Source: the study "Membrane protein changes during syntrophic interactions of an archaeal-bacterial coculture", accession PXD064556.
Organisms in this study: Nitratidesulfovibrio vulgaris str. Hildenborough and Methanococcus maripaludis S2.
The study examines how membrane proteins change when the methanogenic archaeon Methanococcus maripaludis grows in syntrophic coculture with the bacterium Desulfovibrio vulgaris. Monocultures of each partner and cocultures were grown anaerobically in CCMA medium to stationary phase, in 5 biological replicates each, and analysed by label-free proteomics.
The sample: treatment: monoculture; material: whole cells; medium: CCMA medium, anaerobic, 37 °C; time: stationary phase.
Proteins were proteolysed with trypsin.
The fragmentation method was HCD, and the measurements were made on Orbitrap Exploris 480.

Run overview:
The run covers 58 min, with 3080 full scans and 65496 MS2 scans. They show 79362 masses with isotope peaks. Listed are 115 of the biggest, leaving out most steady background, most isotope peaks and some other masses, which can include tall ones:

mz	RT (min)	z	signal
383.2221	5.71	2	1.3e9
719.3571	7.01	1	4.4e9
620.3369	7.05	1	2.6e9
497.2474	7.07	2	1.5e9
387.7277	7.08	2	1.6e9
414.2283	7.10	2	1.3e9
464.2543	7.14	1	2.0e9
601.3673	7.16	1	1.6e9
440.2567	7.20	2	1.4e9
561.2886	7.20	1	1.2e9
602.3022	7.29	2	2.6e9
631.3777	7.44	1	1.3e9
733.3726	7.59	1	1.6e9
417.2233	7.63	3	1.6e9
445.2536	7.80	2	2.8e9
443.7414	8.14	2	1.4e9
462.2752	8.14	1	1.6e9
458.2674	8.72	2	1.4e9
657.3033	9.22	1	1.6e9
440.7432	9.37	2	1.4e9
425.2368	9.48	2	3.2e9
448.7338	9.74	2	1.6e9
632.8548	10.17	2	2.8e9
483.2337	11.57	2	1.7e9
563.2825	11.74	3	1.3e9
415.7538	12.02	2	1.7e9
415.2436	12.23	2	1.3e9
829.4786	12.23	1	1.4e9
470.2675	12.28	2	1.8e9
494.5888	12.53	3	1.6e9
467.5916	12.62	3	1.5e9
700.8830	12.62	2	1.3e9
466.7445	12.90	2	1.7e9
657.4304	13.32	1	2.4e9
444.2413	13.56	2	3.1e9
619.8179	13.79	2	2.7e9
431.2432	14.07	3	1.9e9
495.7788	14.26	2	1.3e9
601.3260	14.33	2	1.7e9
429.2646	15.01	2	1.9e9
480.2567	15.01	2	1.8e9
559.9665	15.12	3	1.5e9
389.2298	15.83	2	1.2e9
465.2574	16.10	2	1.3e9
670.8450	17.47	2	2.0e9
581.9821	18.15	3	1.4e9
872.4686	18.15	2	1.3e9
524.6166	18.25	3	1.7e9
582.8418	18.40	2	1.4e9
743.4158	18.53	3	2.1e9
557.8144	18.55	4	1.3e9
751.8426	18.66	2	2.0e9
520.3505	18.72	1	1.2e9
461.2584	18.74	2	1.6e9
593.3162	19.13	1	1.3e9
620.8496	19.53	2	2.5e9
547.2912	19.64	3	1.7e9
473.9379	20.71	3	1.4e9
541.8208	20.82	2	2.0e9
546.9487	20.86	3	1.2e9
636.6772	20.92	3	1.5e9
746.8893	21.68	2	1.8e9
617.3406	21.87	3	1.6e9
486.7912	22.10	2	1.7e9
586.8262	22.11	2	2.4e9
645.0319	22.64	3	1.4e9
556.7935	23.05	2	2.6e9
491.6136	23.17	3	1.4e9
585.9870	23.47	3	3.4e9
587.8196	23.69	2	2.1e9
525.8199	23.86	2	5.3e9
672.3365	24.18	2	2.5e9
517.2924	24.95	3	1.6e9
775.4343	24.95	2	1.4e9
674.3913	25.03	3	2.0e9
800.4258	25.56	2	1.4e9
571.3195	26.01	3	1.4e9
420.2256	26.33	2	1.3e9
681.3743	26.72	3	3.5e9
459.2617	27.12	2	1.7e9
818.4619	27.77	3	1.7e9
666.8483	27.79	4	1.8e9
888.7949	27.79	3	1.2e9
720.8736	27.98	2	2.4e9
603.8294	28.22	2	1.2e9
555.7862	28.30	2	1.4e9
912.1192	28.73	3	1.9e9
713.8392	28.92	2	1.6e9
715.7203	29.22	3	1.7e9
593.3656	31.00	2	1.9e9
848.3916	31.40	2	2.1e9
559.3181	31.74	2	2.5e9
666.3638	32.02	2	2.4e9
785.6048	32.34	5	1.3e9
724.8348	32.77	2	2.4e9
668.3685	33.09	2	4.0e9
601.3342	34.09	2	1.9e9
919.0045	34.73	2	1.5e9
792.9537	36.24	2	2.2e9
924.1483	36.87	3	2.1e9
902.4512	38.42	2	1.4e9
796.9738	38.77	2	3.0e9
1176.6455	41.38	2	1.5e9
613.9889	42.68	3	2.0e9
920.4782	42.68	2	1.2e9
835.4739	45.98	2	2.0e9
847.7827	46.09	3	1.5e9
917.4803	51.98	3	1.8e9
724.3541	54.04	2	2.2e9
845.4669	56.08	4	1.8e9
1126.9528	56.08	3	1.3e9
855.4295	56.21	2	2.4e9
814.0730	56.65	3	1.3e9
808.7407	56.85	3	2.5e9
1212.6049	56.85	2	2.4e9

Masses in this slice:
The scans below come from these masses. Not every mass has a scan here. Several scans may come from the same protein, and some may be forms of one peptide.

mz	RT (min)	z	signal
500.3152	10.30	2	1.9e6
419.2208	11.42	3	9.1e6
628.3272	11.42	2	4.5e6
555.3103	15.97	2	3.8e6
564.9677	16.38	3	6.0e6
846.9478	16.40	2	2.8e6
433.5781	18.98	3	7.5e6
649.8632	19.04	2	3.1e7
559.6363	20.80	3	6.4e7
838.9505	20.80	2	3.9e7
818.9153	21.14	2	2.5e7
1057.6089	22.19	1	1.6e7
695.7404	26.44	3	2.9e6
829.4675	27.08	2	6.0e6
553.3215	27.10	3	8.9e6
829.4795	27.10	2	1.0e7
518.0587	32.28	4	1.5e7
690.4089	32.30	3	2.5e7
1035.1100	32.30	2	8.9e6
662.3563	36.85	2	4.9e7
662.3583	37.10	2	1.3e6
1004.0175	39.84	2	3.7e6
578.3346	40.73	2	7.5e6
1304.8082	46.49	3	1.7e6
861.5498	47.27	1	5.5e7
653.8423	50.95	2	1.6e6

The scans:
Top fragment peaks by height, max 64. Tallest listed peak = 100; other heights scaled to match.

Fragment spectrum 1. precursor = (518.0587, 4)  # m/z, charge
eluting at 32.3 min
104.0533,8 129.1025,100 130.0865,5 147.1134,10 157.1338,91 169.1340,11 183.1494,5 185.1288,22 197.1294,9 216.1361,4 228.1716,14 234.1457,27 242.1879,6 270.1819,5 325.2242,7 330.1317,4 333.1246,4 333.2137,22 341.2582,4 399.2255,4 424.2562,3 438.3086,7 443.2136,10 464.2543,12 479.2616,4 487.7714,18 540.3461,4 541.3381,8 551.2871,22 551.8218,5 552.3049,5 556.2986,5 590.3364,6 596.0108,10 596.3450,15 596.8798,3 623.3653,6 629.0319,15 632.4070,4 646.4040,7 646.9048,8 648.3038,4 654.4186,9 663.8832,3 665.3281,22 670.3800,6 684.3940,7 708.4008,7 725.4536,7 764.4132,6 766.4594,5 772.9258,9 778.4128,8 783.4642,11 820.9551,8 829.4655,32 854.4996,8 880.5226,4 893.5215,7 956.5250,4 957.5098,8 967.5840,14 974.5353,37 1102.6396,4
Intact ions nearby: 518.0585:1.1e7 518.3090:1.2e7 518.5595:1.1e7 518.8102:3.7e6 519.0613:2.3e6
Best candidate: AIVKLEAEIKPVLNSMVSK (confidence 99%)
Explained peaks: y1 (147.11) | y2 (234.15) | y3 (333.21) | y4 (464.25) | y5 (551.29) | y6 (665.33) | y7 (778.41) | y9 (974.54) | y9^2 (487.77) | y10 (1102.64) | y10^2 (551.82) | y13^2 (708.40) | y14^2 (772.93) | y15^2 (829.47) | y16^3 (596.01) | y17^3 (629.03) | b2 (185.13) | b6 (654.42) | b7 (725.45) | b8 (854.50) | b9 (967.58) | b12^2 (646.40) | y1-18 (129.10) | y1-17 (130.09) | y2-18 (216.14) | y6-17 (648.30) | y9-18 (956.53) | y9-17 (957.51) | y9-17^2 (479.26) | y12-18^2 (663.88) | y14-17^2 (764.41) | y15-17^2 (820.96) | a2 (157.13) | internal PV-28 (169.13) | internal PV (197.13) | internal VK (228.17) | internal KL (242.19) | internal KPV (325.22) | internal EAE (330.13) | internal NSM (333.12) | internal IVK (341.26) | internal PVLN (424.26) | internal IKPV (438.31) | internal LEAE (443.21) | imm. M (104.05) | y16^3 13C (596.35) | b12^2 13C (646.90)

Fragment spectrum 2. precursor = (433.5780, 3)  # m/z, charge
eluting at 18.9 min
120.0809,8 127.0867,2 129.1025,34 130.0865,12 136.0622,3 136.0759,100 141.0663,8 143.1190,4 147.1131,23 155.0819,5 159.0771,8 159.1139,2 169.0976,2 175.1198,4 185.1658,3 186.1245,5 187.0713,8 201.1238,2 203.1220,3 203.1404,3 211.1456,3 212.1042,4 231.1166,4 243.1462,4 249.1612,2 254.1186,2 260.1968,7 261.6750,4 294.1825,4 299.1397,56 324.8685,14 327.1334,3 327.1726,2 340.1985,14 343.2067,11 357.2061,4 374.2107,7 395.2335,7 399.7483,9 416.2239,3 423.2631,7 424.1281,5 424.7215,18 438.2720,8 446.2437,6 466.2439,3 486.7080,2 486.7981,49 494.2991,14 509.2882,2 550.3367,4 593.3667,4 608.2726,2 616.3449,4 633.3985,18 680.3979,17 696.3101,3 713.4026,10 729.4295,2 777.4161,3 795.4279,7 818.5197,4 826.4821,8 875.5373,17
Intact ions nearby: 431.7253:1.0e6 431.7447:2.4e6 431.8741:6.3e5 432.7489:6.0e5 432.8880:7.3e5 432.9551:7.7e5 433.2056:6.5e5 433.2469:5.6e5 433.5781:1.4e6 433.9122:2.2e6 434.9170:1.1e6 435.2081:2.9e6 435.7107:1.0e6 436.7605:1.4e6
Best candidate: YYPGGKPIYIK (confidence 99%)
Explained peaks: y1 (147.11) | y2 (260.20) | y3 (423.26) | y5 (633.40) | y7 (818.52) | y8 (875.54) | y8^2 (438.27) | y9^2 (486.80) | y9^3 (324.87) | b2 (327.13) | y1-18 (129.10) | y1-17 (130.09) | a2 (299.14) | internal PG-28 (127.09) | internal PG (155.08) | internal GK (186.12) | internal PI (211.15) | internal PGG (212.10) | internal GGK (243.15) | internal PGGK (340.20) | internal PIY (374.21) | internal PGGKPI (550.34) | imm. Y (136.08)

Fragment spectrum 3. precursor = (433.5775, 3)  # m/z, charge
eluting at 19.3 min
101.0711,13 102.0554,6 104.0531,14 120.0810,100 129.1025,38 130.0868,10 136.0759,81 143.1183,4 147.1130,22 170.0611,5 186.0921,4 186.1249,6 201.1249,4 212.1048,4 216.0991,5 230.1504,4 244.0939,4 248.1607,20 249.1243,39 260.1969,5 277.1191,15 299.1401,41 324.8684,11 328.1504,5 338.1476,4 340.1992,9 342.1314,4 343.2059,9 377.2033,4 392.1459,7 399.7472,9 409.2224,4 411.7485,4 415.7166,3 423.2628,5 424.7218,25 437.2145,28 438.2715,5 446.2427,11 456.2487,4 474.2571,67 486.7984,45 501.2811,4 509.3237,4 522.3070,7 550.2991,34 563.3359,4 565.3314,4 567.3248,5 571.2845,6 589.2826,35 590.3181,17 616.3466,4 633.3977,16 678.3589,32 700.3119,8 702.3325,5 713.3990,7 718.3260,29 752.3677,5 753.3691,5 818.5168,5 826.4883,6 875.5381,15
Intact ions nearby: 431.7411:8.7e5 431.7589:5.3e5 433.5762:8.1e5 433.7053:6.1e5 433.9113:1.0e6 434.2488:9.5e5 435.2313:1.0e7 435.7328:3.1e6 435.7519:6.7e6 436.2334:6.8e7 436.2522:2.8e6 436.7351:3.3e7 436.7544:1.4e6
Same precursor as scan 2 and at about the same time. Recurring here: scan 2's y2, y3, y5, y7, y8, y8^2, y9^2 and y9^3.
Best candidate: YYPGGKPIYIK (confidence 99%)
Explained peaks: y1 (147.11) | y2 (260.20) | y3 (423.26) | y5 (633.40) | y7 (818.52) | y8 (875.54) | y8^2 (438.27) | y9^2 (486.80) | y9^3 (324.87) | y1-18 (129.10) | y1-17 (130.09) | a2 (299.14) | internal PGG (212.10) | internal PGGK (340.20) | imm. Y (136.08)

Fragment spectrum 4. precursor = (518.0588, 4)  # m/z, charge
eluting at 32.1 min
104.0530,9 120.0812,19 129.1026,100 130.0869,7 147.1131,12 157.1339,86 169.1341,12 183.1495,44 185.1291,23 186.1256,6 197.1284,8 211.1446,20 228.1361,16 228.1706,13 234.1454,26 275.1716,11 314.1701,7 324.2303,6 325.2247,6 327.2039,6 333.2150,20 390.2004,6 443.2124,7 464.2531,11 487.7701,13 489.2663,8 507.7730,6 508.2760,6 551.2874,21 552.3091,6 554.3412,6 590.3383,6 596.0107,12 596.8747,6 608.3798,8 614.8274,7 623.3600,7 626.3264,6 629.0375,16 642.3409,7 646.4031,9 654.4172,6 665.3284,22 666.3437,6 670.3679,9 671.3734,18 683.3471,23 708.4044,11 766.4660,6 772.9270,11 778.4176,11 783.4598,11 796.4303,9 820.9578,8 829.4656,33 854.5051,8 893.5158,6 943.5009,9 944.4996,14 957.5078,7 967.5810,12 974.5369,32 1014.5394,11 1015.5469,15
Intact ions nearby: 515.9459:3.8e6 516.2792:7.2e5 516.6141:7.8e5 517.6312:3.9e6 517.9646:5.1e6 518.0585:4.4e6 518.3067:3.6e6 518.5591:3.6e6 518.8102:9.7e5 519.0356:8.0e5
The same precursor as scan 1 and at about the same time. Recurring here: that scan's y7, y9, y9^2, y13^2, y14^2, y15^2, y16^3 and y17^3.
Best candidate: AIVKLEAEIKPVLNSMVSK (confidence 99%)
Explained peaks: y1 (147.11) | y2 (234.15) | y3 (333.22) | y4 (464.25) | y5 (551.29) | y6 (665.33) | y7 (778.42) | y9 (974.54) | y9^2 (487.77) | y13^2 (708.40) | y14^2 (772.93) | y15^2 (829.47) | y16^2 (893.52) | y16^3 (596.01) | y17^3 (629.04) | b2 (185.13) | b6 (654.42) | b8 (854.51) | b9 (967.58) | b11^2 (596.87) | b12^2 (646.40) | y1-18 (129.10) | y1-17 (130.09) | y9-17 (957.51) | y15-17^2 (820.96) | a2 (157.13) | internal PV-28 (169.13) | internal PV (197.13) | internal LN (228.14) | internal VK (228.17) | internal LEA (314.17) | internal KPV (325.22) | internal VLN (327.20) | internal LEAE (443.21) | imm. M (104.05)

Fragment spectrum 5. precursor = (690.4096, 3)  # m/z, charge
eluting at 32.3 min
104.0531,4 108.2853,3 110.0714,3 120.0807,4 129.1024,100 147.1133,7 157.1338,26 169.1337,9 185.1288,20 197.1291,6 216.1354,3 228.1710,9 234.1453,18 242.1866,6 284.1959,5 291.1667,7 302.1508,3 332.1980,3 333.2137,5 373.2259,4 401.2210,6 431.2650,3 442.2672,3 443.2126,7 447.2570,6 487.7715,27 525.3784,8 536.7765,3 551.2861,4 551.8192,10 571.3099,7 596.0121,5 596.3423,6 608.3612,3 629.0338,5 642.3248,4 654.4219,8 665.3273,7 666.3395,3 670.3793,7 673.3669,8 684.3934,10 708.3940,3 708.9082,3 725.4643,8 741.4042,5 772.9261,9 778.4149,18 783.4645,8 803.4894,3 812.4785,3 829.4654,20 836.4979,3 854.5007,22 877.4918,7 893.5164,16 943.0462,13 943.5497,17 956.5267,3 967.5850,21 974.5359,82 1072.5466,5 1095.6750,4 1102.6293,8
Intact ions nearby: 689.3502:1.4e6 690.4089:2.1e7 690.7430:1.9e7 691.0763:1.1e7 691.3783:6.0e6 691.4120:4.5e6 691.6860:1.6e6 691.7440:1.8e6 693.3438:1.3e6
The same neutral mass as scan 4, at another charge and at about the same time. Shared peaks include scan 4's y7, y9, y9^2, y14^2, y15^2, y16^2, y16^3 and y17^3.
Best candidate: AIVKLEAEIKPVLNSMVSK (confidence 99%)
Explained peaks: y1 (147.11) | y2 (234.15) | y3 (333.21) | y5 (551.29) | y6 (665.33) | y7 (778.41) | y9 (974.54) | y9^2 (487.77) | y10 (1102.63) | y10^2 (551.82) | y11^2 (608.36) | y14^2 (772.93) | y15^2 (829.47) | y16^2 (893.52) | y16^3 (596.01) | y17^2 (943.05) | y17^3 (629.03) | b2 (185.13) | b3 (284.20) | b5 (525.38) | b6 (654.42) | b7 (725.46) | b8 (854.50) | b9 (967.59) | b10 (1095.68) | b15^2 (803.49) | y1-18 (129.10) | y2-18 (216.14) | y9-18 (956.53) | a2 (157.13) | internal PV-28 (169.13) | internal PV (197.13) | internal VK (228.17) | internal KL (242.19) | internal KLEA (442.27) | internal LEAE (443.21) | internal PVLNSM (642.32) | imm. M (104.05) | y16^3 13C (596.34) | y17^2 13C (943.55)

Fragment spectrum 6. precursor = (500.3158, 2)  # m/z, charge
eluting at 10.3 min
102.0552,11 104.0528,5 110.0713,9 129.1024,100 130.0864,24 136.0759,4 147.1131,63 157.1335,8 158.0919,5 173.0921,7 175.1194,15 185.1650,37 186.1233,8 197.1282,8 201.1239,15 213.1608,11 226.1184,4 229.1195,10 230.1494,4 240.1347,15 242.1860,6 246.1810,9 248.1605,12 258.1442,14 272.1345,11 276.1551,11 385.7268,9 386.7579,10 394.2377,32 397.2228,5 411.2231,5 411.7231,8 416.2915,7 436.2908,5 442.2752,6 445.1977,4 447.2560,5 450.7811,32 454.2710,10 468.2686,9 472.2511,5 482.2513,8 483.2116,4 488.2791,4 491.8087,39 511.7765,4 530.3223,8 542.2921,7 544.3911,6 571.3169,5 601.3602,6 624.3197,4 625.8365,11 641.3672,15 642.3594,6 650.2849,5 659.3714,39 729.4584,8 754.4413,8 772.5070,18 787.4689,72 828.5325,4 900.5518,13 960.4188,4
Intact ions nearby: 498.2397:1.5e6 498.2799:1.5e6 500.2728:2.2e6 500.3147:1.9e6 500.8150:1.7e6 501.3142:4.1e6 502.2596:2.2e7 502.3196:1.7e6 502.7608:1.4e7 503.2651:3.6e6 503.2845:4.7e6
Best candidate: VLKENGIVK (confidence 99%)
Explained peaks: y1 (147.11) | y2 (246.18) | y4 (416.29) | y5 (530.32) | y6 (659.37) | y7 (787.47) | y7^2 (394.24) | y8 (900.55) | y8^2 (450.78) | b2 (213.16) | b6 (641.37) | b7 (754.44) | y1-18 (129.10) | y1-17 (130.09) | y7-17^2 (385.73) | a2 (185.17) | precursor-17^2 (491.81) | internal KE-28 (230.15) | internal KE-18 (240.13) | internal LK (242.19) | internal KE (258.14) | imm. E (102.06)

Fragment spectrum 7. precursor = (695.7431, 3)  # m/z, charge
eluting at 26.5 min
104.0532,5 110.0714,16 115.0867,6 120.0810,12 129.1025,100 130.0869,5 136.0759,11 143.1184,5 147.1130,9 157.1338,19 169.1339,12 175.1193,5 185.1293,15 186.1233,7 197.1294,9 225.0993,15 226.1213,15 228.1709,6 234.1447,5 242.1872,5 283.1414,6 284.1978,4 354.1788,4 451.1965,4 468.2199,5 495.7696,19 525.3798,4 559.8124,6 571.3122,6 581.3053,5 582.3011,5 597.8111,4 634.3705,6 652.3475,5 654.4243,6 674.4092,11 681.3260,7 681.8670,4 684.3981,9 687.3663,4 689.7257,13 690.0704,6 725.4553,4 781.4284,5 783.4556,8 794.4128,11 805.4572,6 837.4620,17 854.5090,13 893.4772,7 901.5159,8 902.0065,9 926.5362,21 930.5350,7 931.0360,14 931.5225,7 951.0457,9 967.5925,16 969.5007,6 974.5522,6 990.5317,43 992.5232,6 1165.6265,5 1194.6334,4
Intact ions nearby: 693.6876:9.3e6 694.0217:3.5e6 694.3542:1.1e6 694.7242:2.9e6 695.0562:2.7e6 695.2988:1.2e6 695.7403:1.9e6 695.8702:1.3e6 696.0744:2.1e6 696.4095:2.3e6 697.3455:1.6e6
Compared with scan 5, this peptide measures about 16.00 Da heavier. Recurring here: that scan's b3, b5, b6, b7, b8, b9, y1 and y2. Shifted by that mass, divided by the ion's charge: scan 5's y6 to 681.33, y7 to 794.41, y9 to 990.53, y9^2 to 495.77, y10^2 to 559.81.
Best candidate: AIVKLEAEIKPVLNSM[Oxidation]VSK (confidence 99%)
Explained peaks: y1 (147.11) | y2 (234.14) | y6 (681.33) | y7 (794.41) | y8 (893.48) | y9 (990.53) | y9^2 (495.77) | y10^2 (559.81) | y15^2 (837.46) | y16^2 (901.52) | y17^2 (951.05) | y17^3 (634.37) | b2 (185.13) | b3 (284.20) | b5 (525.38) | b6 (654.42) | b7 (725.46) | b8 (854.51) | b9 (967.59) | b17^2 (926.54) | y1-18 (129.10) | y1-17 (130.09) | a2 (157.13) | precursor-64^3 (674.41) | precursor-17^3 (690.07) | internal PV-28 (169.13) | internal PV (197.13) | internal VK (228.17) | internal KL (242.19) | imm. M (104.05)

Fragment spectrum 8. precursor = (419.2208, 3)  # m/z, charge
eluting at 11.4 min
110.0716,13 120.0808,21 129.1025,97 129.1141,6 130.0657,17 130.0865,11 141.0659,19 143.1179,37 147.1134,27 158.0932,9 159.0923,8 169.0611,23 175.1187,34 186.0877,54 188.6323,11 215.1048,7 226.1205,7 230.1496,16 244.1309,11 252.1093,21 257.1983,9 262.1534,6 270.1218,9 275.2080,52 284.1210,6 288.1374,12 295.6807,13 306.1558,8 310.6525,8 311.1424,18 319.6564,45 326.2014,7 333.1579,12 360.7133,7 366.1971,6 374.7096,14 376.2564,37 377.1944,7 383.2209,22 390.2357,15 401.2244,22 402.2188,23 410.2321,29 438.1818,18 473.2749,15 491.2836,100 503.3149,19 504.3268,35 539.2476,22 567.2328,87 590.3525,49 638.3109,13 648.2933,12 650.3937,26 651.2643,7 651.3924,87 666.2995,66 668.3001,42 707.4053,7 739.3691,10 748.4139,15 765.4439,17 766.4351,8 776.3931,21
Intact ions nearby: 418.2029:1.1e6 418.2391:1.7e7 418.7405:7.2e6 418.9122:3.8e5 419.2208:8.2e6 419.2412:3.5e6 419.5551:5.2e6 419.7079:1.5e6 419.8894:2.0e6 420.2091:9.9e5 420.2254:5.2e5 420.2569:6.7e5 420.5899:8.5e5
Best candidate: GGHWEVVDTKK (confidence 99%)
Explained peaks: y1 (147.11) | y2 (275.21) | y3 (376.26) | y3^2 (188.63) | y4 (491.28) | y5 (590.35) | y5^2 (295.68) | b3 (252.11) | b5 (567.23) | b5^2 (284.12) | b6 (666.30) | y1-18 (129.10) | y1-17 (130.09) | y2-18 (257.20) | y4-18 (473.27) | y7-17^2 (401.22) | b6-18 (648.29) | a6 (638.31) | imm. H (110.07) | imm. W (159.09)

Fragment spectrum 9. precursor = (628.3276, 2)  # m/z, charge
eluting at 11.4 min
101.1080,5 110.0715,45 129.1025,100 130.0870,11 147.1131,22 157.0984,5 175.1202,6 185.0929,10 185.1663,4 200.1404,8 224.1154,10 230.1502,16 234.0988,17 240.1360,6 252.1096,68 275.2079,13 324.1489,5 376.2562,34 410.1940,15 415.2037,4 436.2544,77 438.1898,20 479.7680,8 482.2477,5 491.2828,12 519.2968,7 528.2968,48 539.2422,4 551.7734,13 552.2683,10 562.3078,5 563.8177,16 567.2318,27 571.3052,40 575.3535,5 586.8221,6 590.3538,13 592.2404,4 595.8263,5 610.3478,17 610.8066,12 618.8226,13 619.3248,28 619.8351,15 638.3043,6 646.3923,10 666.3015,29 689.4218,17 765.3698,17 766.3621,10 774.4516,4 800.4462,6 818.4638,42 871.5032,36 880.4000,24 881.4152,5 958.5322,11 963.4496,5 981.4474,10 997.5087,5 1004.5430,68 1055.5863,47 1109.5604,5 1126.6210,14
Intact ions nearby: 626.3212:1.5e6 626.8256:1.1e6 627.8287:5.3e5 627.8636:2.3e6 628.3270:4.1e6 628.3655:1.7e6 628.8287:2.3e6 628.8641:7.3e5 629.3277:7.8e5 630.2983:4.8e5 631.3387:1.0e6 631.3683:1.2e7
Same neutral mass as scan 8, at another charge and at about the same time. Shared peaks include that scan's b3, b5, b6, y1, y2, y3, y4 and y5.
Best candidate: GGHWEVVDTKK (confidence 99%)
Explained peaks: y1 (147.11) | y2 (275.21) | y3 (376.26) | y4 (491.28) | y5 (590.35) | y6 (689.42) | y7 (818.46) | y8 (1004.54) | y9^2 (571.31) | b3 (252.11) | b4 (438.19) | b5 (567.23) | b6 (666.30) | b7 (765.37) | b8 (880.40) | b9 (981.45) | y1-18 (129.10) | y1-17 (130.09) | y7-18 (800.45) | b3-18 (234.10) | a3 (224.12) | a4 (410.19) | a6 (638.30) | precursor-18^2 (619.32) | internal TK (230.15) | internal HW (324.15) | imm. K (101.11) | imm. H (110.07)
Likely also present: KAPSPQATSIVR, charge 2, m/z 627.86; its peaks: y1 (175.12) | b2 (200.14) | y5 (575.35) | y6 (646.39) | y7 (774.45) | y8 (871.50) | y9 (958.53) | y10 (1055.59) | y11 (1126.62)

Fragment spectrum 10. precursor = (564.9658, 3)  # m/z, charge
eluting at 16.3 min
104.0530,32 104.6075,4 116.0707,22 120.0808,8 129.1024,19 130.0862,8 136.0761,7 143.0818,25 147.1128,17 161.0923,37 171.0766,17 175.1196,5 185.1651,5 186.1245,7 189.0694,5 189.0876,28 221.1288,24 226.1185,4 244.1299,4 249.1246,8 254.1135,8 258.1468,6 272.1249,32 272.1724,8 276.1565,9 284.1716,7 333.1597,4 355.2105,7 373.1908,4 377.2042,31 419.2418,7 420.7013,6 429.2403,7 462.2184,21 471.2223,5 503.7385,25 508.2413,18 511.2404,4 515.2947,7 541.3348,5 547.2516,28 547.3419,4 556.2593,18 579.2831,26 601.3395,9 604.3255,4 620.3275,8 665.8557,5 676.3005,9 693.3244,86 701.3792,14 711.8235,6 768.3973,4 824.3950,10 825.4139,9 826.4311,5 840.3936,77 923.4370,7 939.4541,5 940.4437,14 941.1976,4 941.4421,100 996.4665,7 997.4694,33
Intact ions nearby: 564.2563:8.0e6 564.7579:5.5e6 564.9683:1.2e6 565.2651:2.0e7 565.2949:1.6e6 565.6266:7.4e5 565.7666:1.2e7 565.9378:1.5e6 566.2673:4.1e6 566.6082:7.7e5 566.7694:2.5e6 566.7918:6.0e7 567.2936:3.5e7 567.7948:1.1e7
Best candidate: IGKLEIGGTGM[Oxidation]TETAAK (confidence 90%)
Explained peaks: y1 (147.11) | y6 (620.33) | y8 (824.40) | b5 (541.33) | y1-18 (129.10) | y1-17 (130.09) | y11-18^2 (511.24) | imm. M (104.05)
Likely also present: STTFNAMTEK, charge 2, m/z 565.27; its peaks: b2 (189.09) | y2 (276.16) | y3 (377.20) | y4 (508.24) | y5 (579.28) | y6 (693.32) | y7 (840.39) | y8 (941.44)

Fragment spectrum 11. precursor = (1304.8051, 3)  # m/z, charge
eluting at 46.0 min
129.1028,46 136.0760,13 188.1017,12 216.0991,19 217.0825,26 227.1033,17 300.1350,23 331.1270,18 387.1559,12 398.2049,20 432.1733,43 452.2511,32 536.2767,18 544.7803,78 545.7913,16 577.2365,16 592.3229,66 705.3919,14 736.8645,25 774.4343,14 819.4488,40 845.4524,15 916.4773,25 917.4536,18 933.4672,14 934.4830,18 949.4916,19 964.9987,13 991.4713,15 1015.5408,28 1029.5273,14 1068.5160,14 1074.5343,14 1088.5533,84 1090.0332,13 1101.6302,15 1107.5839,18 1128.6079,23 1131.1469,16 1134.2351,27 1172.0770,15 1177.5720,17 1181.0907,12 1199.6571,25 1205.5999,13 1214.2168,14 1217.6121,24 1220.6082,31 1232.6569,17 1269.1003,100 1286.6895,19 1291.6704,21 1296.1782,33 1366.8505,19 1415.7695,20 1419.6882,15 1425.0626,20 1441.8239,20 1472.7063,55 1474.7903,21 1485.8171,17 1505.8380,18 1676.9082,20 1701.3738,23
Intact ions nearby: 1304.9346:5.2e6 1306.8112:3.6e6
Best candidate: no reliable match

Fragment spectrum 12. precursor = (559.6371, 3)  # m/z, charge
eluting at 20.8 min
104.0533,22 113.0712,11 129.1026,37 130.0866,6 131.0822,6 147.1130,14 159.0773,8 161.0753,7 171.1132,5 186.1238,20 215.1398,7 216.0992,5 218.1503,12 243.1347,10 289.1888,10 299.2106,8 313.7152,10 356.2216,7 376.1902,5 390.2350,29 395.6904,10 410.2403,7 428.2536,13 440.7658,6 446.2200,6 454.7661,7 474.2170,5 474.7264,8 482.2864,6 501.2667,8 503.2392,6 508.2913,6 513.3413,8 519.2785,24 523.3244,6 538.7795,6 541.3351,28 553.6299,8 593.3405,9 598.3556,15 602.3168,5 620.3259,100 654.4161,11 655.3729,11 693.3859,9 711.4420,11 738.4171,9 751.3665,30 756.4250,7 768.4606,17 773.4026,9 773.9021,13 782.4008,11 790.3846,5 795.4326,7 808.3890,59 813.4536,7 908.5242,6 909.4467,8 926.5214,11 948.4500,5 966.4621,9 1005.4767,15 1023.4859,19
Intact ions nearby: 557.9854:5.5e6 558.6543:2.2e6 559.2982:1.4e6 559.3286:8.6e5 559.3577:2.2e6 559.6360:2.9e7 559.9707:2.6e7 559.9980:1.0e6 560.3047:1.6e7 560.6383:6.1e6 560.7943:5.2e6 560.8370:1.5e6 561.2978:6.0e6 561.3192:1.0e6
Relative to scan 10, the neutral mass is about 15.99 Da lighter. Recurring here: that scan's b5, y1 and y6.
Best candidate: IGKLEIGGTGMTETAAK (confidence 98%)
Explained peaks: y1 (147.11) | y2 (218.15) | y3 (289.19) | y4 (390.24) | y5 (519.28) | y6 (620.33) | y7 (751.37) | y7^2 (376.19) | y8 (808.39) | y9 (909.45) | y10 (966.46) | y11 (1023.49) | y16^2 (782.40) | b2 (171.11) | b3 (299.21) | b5 (541.34) | b6 (654.42) | b7 (711.44) | b7^2 (356.22) | b8 (768.46) | b10 (926.52) | y1-18 (129.10) | y1-17 (130.09) | y5-18 (501.27) | y6-18 (602.32) | y8-18 (790.38) | y8-18^2 (395.69) | y9-18^2 (446.22) | y10-18 (948.45) | y10-18^2 (474.73) | y11-18 (1005.48) | y11-18^2 (503.24) | y16-18^2 (773.40) | y16-17^2 (773.90) | b5-18 (523.32) | b10-18 (908.52) | b10-18^2 (454.77) | a5 (513.34) | precursor-18^3 (553.63) | internal GT-28 (131.08) | internal GT (159.08) | internal GK (186.12) | internal LE-28 (215.14) | internal GGT (216.10) | internal LE (243.13) | internal GKLE (428.25) | imm. M (104.05)

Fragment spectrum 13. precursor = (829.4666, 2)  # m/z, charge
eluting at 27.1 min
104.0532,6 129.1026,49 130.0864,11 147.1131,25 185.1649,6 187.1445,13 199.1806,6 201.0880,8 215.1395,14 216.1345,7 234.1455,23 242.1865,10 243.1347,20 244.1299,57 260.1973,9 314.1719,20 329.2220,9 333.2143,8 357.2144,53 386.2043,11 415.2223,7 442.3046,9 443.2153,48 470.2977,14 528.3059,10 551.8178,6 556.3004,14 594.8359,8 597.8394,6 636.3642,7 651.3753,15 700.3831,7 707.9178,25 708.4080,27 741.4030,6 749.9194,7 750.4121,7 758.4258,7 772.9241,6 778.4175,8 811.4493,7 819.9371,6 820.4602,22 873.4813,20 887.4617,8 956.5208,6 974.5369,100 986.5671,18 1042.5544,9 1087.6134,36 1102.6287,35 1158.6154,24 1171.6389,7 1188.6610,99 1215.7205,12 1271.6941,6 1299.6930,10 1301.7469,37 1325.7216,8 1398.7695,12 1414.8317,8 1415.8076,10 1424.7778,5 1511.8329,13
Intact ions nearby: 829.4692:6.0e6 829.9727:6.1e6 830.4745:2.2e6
Compared with scan 1, the neutral mass is about 411.29 Da lighter. Recurring here: that scan's y2, y3, y7, y9, y10, y10^2, y13^2 and y14^2. Shifted by that mass: scan 1's b6 to 243.13 (b2 here), b7 to 314.17 (b3 here), b8 to 443.22 (b4 here), b9 to 556.30 (b5 here).
Best candidate: LEAEIKPVLNSMVSK (confidence 99%)
Explained peaks: y1 (147.11) | y2 (234.15) | y3 (333.21) | y7 (778.42) | y9 (974.54) | y10 (1102.63) | y10^2 (551.82) | y11 (1215.72) | y13 (1415.81) | y13^2 (708.41) | y14^2 (772.92) | b2 (243.13) | b3 (314.17) | b4 (443.22) | b5 (556.30) | b11^2 (597.84) | b12 (1325.72) | b13 (1424.78) | b14 (1511.83) | y1-18 (129.10) | y1-17 (130.09) | y2-18 (216.13) | y9-18 (956.52) | y13-17 (1398.77) | a2 (215.14) | a4 (415.22) | a5 (528.31) | precursor-18^2 (820.46) | internal EA (201.09) | internal IK (242.19) | imm. M (104.05)

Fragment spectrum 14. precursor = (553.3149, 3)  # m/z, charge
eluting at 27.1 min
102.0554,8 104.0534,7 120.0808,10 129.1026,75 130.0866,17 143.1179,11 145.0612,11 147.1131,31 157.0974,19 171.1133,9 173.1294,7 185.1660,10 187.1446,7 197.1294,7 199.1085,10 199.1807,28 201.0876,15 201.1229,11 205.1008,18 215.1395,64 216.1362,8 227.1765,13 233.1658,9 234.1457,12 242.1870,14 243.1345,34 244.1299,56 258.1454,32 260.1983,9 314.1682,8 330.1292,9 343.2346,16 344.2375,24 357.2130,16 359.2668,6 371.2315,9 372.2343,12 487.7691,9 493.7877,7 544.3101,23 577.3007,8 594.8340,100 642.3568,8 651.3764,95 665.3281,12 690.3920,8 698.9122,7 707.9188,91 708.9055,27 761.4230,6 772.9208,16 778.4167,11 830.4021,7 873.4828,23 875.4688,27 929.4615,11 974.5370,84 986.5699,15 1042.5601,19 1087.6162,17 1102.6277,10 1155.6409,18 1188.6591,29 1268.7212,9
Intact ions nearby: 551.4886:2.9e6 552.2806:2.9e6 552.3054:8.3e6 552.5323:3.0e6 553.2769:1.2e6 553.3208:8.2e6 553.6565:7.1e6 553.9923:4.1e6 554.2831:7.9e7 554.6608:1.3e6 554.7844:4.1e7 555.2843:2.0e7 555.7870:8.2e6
The same neutral mass as scan 13, at another charge and at about the same time. The peaks in common include scan 13's b2, b3, y1, y2, y7, y9, y10 and y14^2.
Best candidate: LEAEIKPVLNSMVSK (confidence 99%)
Explained peaks: y1 (147.11) | y2 (234.15) | y6 (665.33) | y7 (778.42) | y9 (974.54) | y9^2 (487.77) | y10 (1102.63) | y14^2 (772.92) | b2 (243.13) | b3 (314.17) | y1-18 (129.10) | y1-17 (130.09) | y2-18 (216.14) | a2 (215.14) | internal EAE (330.13) | internal EIK (371.23) | imm. E (102.06) | imm. M (104.05)
Likely also present: SGVLITTINERDVIK, charge 3, m/z 553.32; its peaks: b2 (145.06) | b3 (244.13) | y2 (260.20) | b4 (357.21) | y3 (359.27) | y7 (873.48) | y8 (986.57) | y9 (1087.62) | y10 (1188.66)

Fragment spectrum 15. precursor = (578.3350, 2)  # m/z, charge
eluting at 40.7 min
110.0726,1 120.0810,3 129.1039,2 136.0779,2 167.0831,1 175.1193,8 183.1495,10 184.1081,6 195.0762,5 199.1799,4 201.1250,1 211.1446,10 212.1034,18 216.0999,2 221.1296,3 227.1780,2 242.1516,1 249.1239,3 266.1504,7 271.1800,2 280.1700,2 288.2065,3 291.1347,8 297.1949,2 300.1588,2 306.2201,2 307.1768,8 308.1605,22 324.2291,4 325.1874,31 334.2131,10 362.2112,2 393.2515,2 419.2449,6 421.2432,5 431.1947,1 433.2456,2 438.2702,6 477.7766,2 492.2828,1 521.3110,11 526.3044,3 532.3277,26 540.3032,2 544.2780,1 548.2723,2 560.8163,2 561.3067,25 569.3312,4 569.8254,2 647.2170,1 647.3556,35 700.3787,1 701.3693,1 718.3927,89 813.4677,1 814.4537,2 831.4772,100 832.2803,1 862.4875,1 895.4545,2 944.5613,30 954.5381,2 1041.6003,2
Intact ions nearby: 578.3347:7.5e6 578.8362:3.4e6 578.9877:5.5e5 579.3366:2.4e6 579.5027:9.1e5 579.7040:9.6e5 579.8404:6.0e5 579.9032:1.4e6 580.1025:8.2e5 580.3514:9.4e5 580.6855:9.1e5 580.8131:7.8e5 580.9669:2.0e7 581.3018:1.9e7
Best candidate: NPLLADLMLR (confidence 99%)
Explained peaks: y1 (175.12) | y2 (288.21) | y3 (419.24) | y4 (532.33) | y5 (647.36) | y6 (718.39) | y7 (831.48) | y8 (944.56) | y9^2 (521.31) | b2 (212.10) | b3 (325.19) | b4 (438.27) | y2-17 (271.18) | y6-18 (700.38) | y6-17 (701.37) | y7-18 (813.47) | y7-17 (814.45) | b2-17 (195.08) | b3-18 (307.18) | b3-17 (308.16) | b4-17 (421.24) | b5-17 (492.28) | a2 (184.11) | a3 (297.19) | precursor-18^2 (569.33) | internal PL-28 (183.15) | internal LL-28 (199.18) | internal PL (211.14) | internal LL (227.18) | internal PLL (324.23) | internal ADLM (431.19)

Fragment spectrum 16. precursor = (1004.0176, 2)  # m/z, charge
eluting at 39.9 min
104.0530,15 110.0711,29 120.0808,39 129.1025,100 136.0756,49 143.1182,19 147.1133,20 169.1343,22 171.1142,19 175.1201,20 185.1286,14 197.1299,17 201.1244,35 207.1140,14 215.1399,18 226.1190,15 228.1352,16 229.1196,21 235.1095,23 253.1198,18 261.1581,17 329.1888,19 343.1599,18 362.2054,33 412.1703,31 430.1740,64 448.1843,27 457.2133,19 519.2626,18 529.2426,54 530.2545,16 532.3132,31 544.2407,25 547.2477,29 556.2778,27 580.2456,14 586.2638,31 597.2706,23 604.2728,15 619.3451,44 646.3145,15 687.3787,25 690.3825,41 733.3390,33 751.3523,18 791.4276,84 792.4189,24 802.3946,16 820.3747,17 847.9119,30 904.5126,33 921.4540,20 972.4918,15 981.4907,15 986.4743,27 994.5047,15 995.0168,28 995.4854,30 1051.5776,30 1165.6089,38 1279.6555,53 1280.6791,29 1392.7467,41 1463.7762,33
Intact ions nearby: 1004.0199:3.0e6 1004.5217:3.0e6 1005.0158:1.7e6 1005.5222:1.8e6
Best candidate: DLNNSALNNFITASGITNK (confidence 99%)
Explained peaks: y1 (147.11) | y2 (261.16) | y3 (362.21) | y5 (532.31) | y6 (619.35) | y7 (690.38) | y8 (791.43) | y9 (904.51) | y10 (1051.58) | y11 (1165.61) | y12 (1279.66) | y13 (1392.75) | y14 (1463.78) | b2 (229.12) | b3 (343.16) | b5 (544.24) | y1-18 (129.10) | b6-18 (597.27) | a2 (201.12) | precursor-18^2 (995.02) | precursor-17^2 (995.49) | internal GI-28 (143.12) | internal GI (171.11) | internal AL (185.13) | internal IT-18 (197.13) | internal IT (215.14) | internal LN (228.14) | imm. F (120.08)

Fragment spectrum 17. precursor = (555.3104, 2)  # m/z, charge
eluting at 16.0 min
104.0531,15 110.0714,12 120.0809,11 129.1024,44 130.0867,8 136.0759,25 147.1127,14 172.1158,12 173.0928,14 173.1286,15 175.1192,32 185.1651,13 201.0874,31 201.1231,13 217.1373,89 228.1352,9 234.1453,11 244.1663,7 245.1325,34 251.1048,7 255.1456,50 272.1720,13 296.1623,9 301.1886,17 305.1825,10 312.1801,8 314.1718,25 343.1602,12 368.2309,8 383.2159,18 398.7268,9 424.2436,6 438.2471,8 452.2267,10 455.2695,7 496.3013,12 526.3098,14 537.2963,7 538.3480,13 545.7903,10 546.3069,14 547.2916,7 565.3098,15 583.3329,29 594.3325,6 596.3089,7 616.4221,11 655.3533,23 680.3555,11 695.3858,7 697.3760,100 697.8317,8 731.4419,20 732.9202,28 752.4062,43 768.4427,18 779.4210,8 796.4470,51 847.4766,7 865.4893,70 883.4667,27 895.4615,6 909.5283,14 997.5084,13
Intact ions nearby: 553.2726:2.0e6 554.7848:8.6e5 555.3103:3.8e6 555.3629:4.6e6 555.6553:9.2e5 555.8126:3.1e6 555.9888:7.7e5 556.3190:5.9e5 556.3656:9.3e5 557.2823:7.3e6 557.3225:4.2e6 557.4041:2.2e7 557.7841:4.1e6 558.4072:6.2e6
Best candidate: EALVNSIAHR (confidence 99%)
Explained peaks: y1 (175.12) | y2 (312.18) | y3 (383.22) | y4 (496.30) | y5 (583.33) | y6 (697.38) | y7 (796.45) | y7^2 (398.73) | y8 (909.53) | y8^2 (455.27) | b2 (201.09) | b3 (314.17) | y6-17 (680.36) | y7-17 (779.42) | b3-18 (296.16) | b6-18 (596.31) | a2 (173.09) | precursor-18^2 (546.31) | imm. H (110.07)
Likely also present: LNDLETHLR, charge 2, m/z 555.80; its peaks: b2 (228.14) | b3 (343.16) | y4 (526.31) | y5 (655.35) | y6 (768.44) | y7 (883.47) | y8 (997.51)

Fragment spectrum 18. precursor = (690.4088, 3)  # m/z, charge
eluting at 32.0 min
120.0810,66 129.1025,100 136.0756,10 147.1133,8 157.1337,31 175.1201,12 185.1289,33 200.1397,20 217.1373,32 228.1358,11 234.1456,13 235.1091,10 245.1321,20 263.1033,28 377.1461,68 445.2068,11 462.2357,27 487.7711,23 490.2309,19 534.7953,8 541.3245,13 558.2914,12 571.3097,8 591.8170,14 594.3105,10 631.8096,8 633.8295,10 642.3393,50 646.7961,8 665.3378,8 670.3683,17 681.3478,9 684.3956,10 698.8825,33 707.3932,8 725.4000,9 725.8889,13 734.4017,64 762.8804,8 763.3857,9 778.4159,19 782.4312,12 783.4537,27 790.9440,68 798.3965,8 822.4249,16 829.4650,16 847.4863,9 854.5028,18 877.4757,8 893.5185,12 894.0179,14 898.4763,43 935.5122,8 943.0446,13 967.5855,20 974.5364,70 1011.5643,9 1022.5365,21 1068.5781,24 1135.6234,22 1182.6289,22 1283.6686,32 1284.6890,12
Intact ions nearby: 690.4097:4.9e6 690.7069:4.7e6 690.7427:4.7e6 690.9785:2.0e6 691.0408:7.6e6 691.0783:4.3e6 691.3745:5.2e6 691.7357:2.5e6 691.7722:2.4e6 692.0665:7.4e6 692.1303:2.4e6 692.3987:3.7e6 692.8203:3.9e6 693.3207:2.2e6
The same neutral mass as scan 1, in a different charge state and at about the same time. Recurring here: scan 1's b8, b9, y1, y2, y7, y9, y9^2 and y15^2.
Best candidate: AIVKLEAEIKPVLNSMVSK (confidence 99%)
Explained peaks: y1 (147.11) | y2 (234.15) | y7 (778.42) | y8 (877.48) | y9 (974.54) | y9^2 (487.77) | y15^2 (829.47) | y16^2 (893.52) | y17^2 (943.04) | b2 (185.13) | b8 (854.50) | b9 (967.59) | y1-18 (129.10) | a2 (157.13) | y16^2 13C (894.02)
Likely also present: FDNIIAITNGIDLETHKR, charge 3, m/z 690.71; its peaks: y1 (175.12) | b2 (263.10) | b3 (377.15) | b4 (490.23) | y4 (541.32) | y5 (670.37) | y6 (783.45) | y7 (898.48) | y8 (1011.56) | y9 (1068.58) | y10 (1182.63) | y11 (1283.67)

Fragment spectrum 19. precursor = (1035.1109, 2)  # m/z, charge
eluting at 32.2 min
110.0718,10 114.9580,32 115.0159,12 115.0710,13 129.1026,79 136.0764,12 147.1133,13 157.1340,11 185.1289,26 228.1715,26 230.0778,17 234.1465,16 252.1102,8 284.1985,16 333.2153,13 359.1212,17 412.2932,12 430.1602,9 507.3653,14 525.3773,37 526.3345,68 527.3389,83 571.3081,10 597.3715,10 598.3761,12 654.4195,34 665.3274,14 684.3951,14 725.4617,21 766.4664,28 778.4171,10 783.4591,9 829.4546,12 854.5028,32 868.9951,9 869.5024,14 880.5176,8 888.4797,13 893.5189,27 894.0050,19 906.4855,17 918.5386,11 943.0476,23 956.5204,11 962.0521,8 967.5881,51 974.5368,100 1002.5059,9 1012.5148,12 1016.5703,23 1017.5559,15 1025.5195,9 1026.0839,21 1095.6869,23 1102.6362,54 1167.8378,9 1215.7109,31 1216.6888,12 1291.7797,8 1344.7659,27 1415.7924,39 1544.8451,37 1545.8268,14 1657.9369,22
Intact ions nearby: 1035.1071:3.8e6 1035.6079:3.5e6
Same neutral mass as scan 5, at another charge and at about the same time. Shared peaks include that scan's y3, y6, y7, y9, y10, y15^2, y16^2 and y17^2.
Best candidate: AIVKLEAEIKPVLNSMVSK (confidence 99%)
Explained peaks: y1 (147.11) | y2 (234.15) | y3 (333.22) | y6 (665.33) | y7 (778.42) | y9 (974.54) | y10 (1102.64) | y11 (1215.71) | y12 (1344.77) | y13 (1415.79) | y14 (1544.85) | y15 (1657.94) | y15^2 (829.45) | y16^2 (893.52) | y17^2 (943.05) | b2 (185.13) | b3 (284.20) | b4 (412.29) | b5 (525.38) | b6 (654.42) | b7 (725.46) | b8 (854.50) | b9 (967.59) | b10 (1095.69) | b12 (1291.78) | b16^2 (869.00) | b17^2 (918.54) | b18^2 (962.05) | y1-18 (129.10) | y9-18 (956.52) | b5-18 (507.37) | a2 (157.13) | precursor-18^2 (1026.08) | internal VK (228.17) | b16^2 13C (869.50)

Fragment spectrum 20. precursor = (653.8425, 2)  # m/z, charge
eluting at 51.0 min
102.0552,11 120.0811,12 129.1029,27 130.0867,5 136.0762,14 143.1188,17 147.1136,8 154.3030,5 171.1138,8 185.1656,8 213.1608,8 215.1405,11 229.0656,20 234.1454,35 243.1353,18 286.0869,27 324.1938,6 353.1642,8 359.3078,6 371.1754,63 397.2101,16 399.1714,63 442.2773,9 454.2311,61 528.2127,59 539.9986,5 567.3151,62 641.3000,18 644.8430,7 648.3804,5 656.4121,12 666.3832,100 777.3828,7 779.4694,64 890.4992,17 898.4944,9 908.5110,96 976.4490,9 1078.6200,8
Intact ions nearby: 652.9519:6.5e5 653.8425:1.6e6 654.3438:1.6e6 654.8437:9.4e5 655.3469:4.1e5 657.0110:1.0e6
Best candidate: MN[Ammonia-loss]GIEIVLGYSK (confidence 35%); or MN[Ammonia-loss]GIEIVIGYSK (confidence 35%); or something unlisted (confidence 30%)
Explained peaks, assuming the first: y1 (147.11) | y2 (234.15) | y3 (397.21) | y4 (454.23) | y5 (567.32) | y6 (666.38) | y7 (779.47) | y8 (908.51) | y10 (1078.62) | b2 (229.07) | b3 (286.09) | b4 (399.17) | b5 (528.21) | b6 (641.30) | y1-18 (129.10) | y1-17 (130.09) | y6-18 (648.38) | y8-18 (890.50) | a4 (371.18) | precursor-18^2 (644.84) | internal GI-28 (143.12) | internal GI (171.11) | internal IV-28 (185.17) | internal IV (213.16) | internal IE-28 (215.14) | internal IE (243.14) | imm. E (102.06) | imm. Y (136.08)

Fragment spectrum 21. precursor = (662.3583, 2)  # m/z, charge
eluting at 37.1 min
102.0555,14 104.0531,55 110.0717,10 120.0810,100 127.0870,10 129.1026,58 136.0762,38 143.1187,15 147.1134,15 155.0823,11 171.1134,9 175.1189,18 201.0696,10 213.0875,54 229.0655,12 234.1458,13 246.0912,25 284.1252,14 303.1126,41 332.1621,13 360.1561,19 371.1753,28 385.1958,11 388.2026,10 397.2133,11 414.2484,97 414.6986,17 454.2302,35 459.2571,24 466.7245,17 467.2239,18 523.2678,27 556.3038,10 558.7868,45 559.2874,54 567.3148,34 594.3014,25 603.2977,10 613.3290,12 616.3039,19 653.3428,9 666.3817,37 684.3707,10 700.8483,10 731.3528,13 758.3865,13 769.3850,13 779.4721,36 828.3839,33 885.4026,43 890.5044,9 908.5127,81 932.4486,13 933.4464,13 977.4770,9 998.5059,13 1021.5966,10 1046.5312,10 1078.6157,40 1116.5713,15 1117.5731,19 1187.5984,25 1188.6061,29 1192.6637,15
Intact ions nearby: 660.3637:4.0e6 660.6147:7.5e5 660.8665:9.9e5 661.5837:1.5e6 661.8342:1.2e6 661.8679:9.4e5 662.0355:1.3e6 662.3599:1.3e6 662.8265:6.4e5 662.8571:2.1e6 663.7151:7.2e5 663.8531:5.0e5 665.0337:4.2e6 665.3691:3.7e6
Best candidate: MNGIEIVLGYSK (confidence 50%); or MNGIEIVIGYSK (confidence 50%)
Explained peaks, assuming the first: y1 (147.11) | y2 (234.15) | y3 (397.21) | y4 (454.23) | y5 (567.31) | y6 (666.38) | y7 (779.47) | y8 (908.51) | y9 (1021.60) | y10 (1078.62) | y11 (1192.66) | b2 (246.09) | b3 (303.11) | y1-18 (129.10) | y8-18 (890.50) | b2-17 (229.07) | precursor-18^2 (653.34) | imm. E (102.06) | imm. M (104.05) | imm. Y (136.08)

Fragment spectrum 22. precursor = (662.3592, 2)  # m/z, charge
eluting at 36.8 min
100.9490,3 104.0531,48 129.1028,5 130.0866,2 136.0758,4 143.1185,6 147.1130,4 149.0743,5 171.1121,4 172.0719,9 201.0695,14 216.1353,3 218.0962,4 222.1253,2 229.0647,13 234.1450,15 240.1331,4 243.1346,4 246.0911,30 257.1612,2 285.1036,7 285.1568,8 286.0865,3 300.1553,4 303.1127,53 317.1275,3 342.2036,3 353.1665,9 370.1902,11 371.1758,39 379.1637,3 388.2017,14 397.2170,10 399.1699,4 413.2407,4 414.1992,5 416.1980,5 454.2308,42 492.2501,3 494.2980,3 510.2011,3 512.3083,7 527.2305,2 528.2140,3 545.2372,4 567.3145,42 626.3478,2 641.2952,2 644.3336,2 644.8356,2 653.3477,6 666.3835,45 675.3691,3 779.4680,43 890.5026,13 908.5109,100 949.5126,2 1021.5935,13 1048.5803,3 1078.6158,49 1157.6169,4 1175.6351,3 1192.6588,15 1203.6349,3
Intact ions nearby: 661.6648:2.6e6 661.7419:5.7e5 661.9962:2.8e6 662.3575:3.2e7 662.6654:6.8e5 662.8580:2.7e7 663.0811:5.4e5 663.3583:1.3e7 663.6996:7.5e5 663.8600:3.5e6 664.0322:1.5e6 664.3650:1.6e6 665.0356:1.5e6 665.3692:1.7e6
Best candidate: MNGIEIVLGYSK (confidence 50%); or MNGIEIVIGYSK (confidence 50%)
Explained peaks, assuming the first: y1 (147.11) | y2 (234.15) | y4 (454.23) | y5 (567.31) | y6 (666.38) | y7 (779.47) | y8 (908.51) | y9 (1021.59) | y10 (1078.62) | y11 (1192.66) | b2 (246.09) | b3 (303.11) | b4 (416.20) | b5 (545.24) | y1-18 (129.10) | y1-17 (130.09) | y2-18 (216.14) | y8-18 (890.50) | y11-17 (1175.64) | b2-17 (229.06) | b3-18 (285.10) | b3-17 (286.09) | b4-17 (399.17) | b5-18 (527.23) | b5-17 (528.21) | b6-17 (641.30) | a2 (218.10) | a4 (388.20) | precursor-18^2 (653.35) | internal GI-28 (143.12) | internal GI (171.11) | internal NG (172.07) | internal IE (243.13) | internal NGI (285.16) | internal GIE (300.16) | internal EIV (342.20) | internal GIEI (413.24) | internal NGIE (414.20) | imm. M (104.05) | imm. Y (136.08)

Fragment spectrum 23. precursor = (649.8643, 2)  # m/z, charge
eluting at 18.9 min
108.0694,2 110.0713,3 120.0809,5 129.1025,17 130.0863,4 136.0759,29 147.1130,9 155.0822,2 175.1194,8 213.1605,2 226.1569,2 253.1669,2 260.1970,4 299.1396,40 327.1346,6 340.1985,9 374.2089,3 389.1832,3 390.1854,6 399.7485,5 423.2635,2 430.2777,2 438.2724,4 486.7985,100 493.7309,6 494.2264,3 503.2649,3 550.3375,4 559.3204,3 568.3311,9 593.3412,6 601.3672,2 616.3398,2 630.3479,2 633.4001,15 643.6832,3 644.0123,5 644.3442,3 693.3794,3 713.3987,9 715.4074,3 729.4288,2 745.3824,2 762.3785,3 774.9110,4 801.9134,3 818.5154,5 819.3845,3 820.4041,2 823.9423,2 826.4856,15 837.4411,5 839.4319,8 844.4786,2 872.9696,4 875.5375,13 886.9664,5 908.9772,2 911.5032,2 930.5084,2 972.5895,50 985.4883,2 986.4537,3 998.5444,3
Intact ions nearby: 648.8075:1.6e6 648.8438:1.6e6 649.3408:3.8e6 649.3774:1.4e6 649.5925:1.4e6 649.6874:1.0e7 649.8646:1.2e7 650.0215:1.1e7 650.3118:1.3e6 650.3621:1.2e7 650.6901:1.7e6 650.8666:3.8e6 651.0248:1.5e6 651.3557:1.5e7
Same neutral mass as scan 2, at another charge and at about the same time. The peaks in common include scan 2's y1, y2, y3, y5, y7, y8, y8^2 and y9^2.
Best candidate: YYPGGKPIYIK (confidence 99%)
Explained peaks: y1 (147.11) | y2 (260.20) | y3 (423.26) | y5 (633.40) | y7 (818.52) | y8 (875.54) | y8^2 (438.27) | y9 (972.59) | y9^2 (486.80) | y10^2 (568.33) | b2 (327.13) | y1-18 (129.10) | y1-17 (130.09) | a2 (299.14) | internal PG (155.08) | internal KP (226.16) | internal PGGK (340.20) | internal PIY (374.21) | internal PGGKPI (550.34) | imm. Y (136.08)

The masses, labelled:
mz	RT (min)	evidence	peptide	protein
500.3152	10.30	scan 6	VLKENGIVK	HTH arsR-type domain-containing protein (Q6M013)
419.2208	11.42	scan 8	GGHWEVVDTKK	HTH arsR-type domain-containing protein (Q6M013)
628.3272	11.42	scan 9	GGHWEVVDTKK	HTH arsR-type domain-containing protein (Q6M013)
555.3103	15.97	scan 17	EALVNSIAHR	HTH arsR-type domain-containing protein (Q6M013)
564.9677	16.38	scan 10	IGKLEIGGTGM[Oxidation]TETAAK	NAD(P)H: rubredoxin oxidoreductase (NPOR) (Q6LXT8)
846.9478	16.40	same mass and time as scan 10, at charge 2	IGKLEIGGTGM[Oxidation]TETAAK	NAD(P)H: rubredoxin oxidoreductase (NPOR) (Q6LXT8)
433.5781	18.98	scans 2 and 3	YYPGGKPIYIK	NAD(P)H: rubredoxin oxidoreductase (NPOR) (Q6LXT8)
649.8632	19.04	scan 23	YYPGGKPIYIK	NAD(P)H: rubredoxin oxidoreductase (NPOR) (Q6LXT8)
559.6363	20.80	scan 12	IGKLEIGGTGMTETAAK	NAD(P)H: rubredoxin oxidoreductase (NPOR) (Q6LXT8)
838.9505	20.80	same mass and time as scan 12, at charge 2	IGKLEIGGTGMTETAAK	NAD(P)H: rubredoxin oxidoreductase (NPOR) (Q6LXT8)
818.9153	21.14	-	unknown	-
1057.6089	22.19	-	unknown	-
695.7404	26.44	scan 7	AIVKLEAEIKPVLNSM[Oxidation]VSK	NAD(P)H: rubredoxin oxidoreductase (NPOR) (Q6LXT8)
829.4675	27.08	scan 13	LEAEIKPVLNSMVSK	NAD(P)H: rubredoxin oxidoreductase (NPOR) (Q6LXT8)
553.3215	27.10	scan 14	LEAEIKPVLNSMVSK	NAD(P)H: rubredoxin oxidoreductase (NPOR) (Q6LXT8)
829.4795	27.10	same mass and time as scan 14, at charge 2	LEAEIKPVLNSMVSK	NAD(P)H: rubredoxin oxidoreductase (NPOR) (Q6LXT8)
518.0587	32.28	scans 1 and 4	AIVKLEAEIKPVLNSMVSK	NAD(P)H: rubredoxin oxidoreductase (NPOR) (Q6LXT8)
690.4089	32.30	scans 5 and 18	AIVKLEAEIKPVLNSMVSK	NAD(P)H: rubredoxin oxidoreductase (NPOR) (Q6LXT8)
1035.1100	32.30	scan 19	AIVKLEAEIKPVLNSMVSK	NAD(P)H: rubredoxin oxidoreductase (NPOR) (Q6LXT8)
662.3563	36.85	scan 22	MNGIEIVLGYSK (I or L uncertain)	NAD(P)H: rubredoxin oxidoreductase (NPOR) (Q6LXT8)
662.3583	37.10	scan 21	MNGIEIVLGYSK (I or L uncertain)	NAD(P)H: rubredoxin oxidoreductase (NPOR) (Q6LXT8)
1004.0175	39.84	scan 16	DLNNSALNNFITASGITNK	HTH arsR-type domain-containing protein (Q6M013)
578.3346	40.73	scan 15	NPLLADLMLR	HTH arsR-type domain-containing protein (Q6M013)
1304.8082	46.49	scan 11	unknown	-
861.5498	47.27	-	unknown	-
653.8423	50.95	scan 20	MN[Ammonia-loss]GIEIVLGYSK (only a guess)	NAD(P)H: rubredoxin oxidoreductase (NPOR) (Q6LXT8), if the peptide is right

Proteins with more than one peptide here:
- Scans 1, 2, 3, 4, 5, 7, 10, 12, 13, 14, 18, 19, 21, 22 and 23: 5 peptides of NAD(P)H: rubredoxin oxidoreductase (NPOR) (MMP1259, Q6LXT8). These scans cover residues 308-355 and 362-372 of its 442 residues. Scan 20 may belong here too.
- Scans 6, 8, 9, 15, 16 and 17: 5 peptides of HTH arsR-type domain-containing protein (MMP0460, Q6M013). These scans cover residues 150-168, 268-277, 319-328, 422-430 and 437-447 of its 447 residues.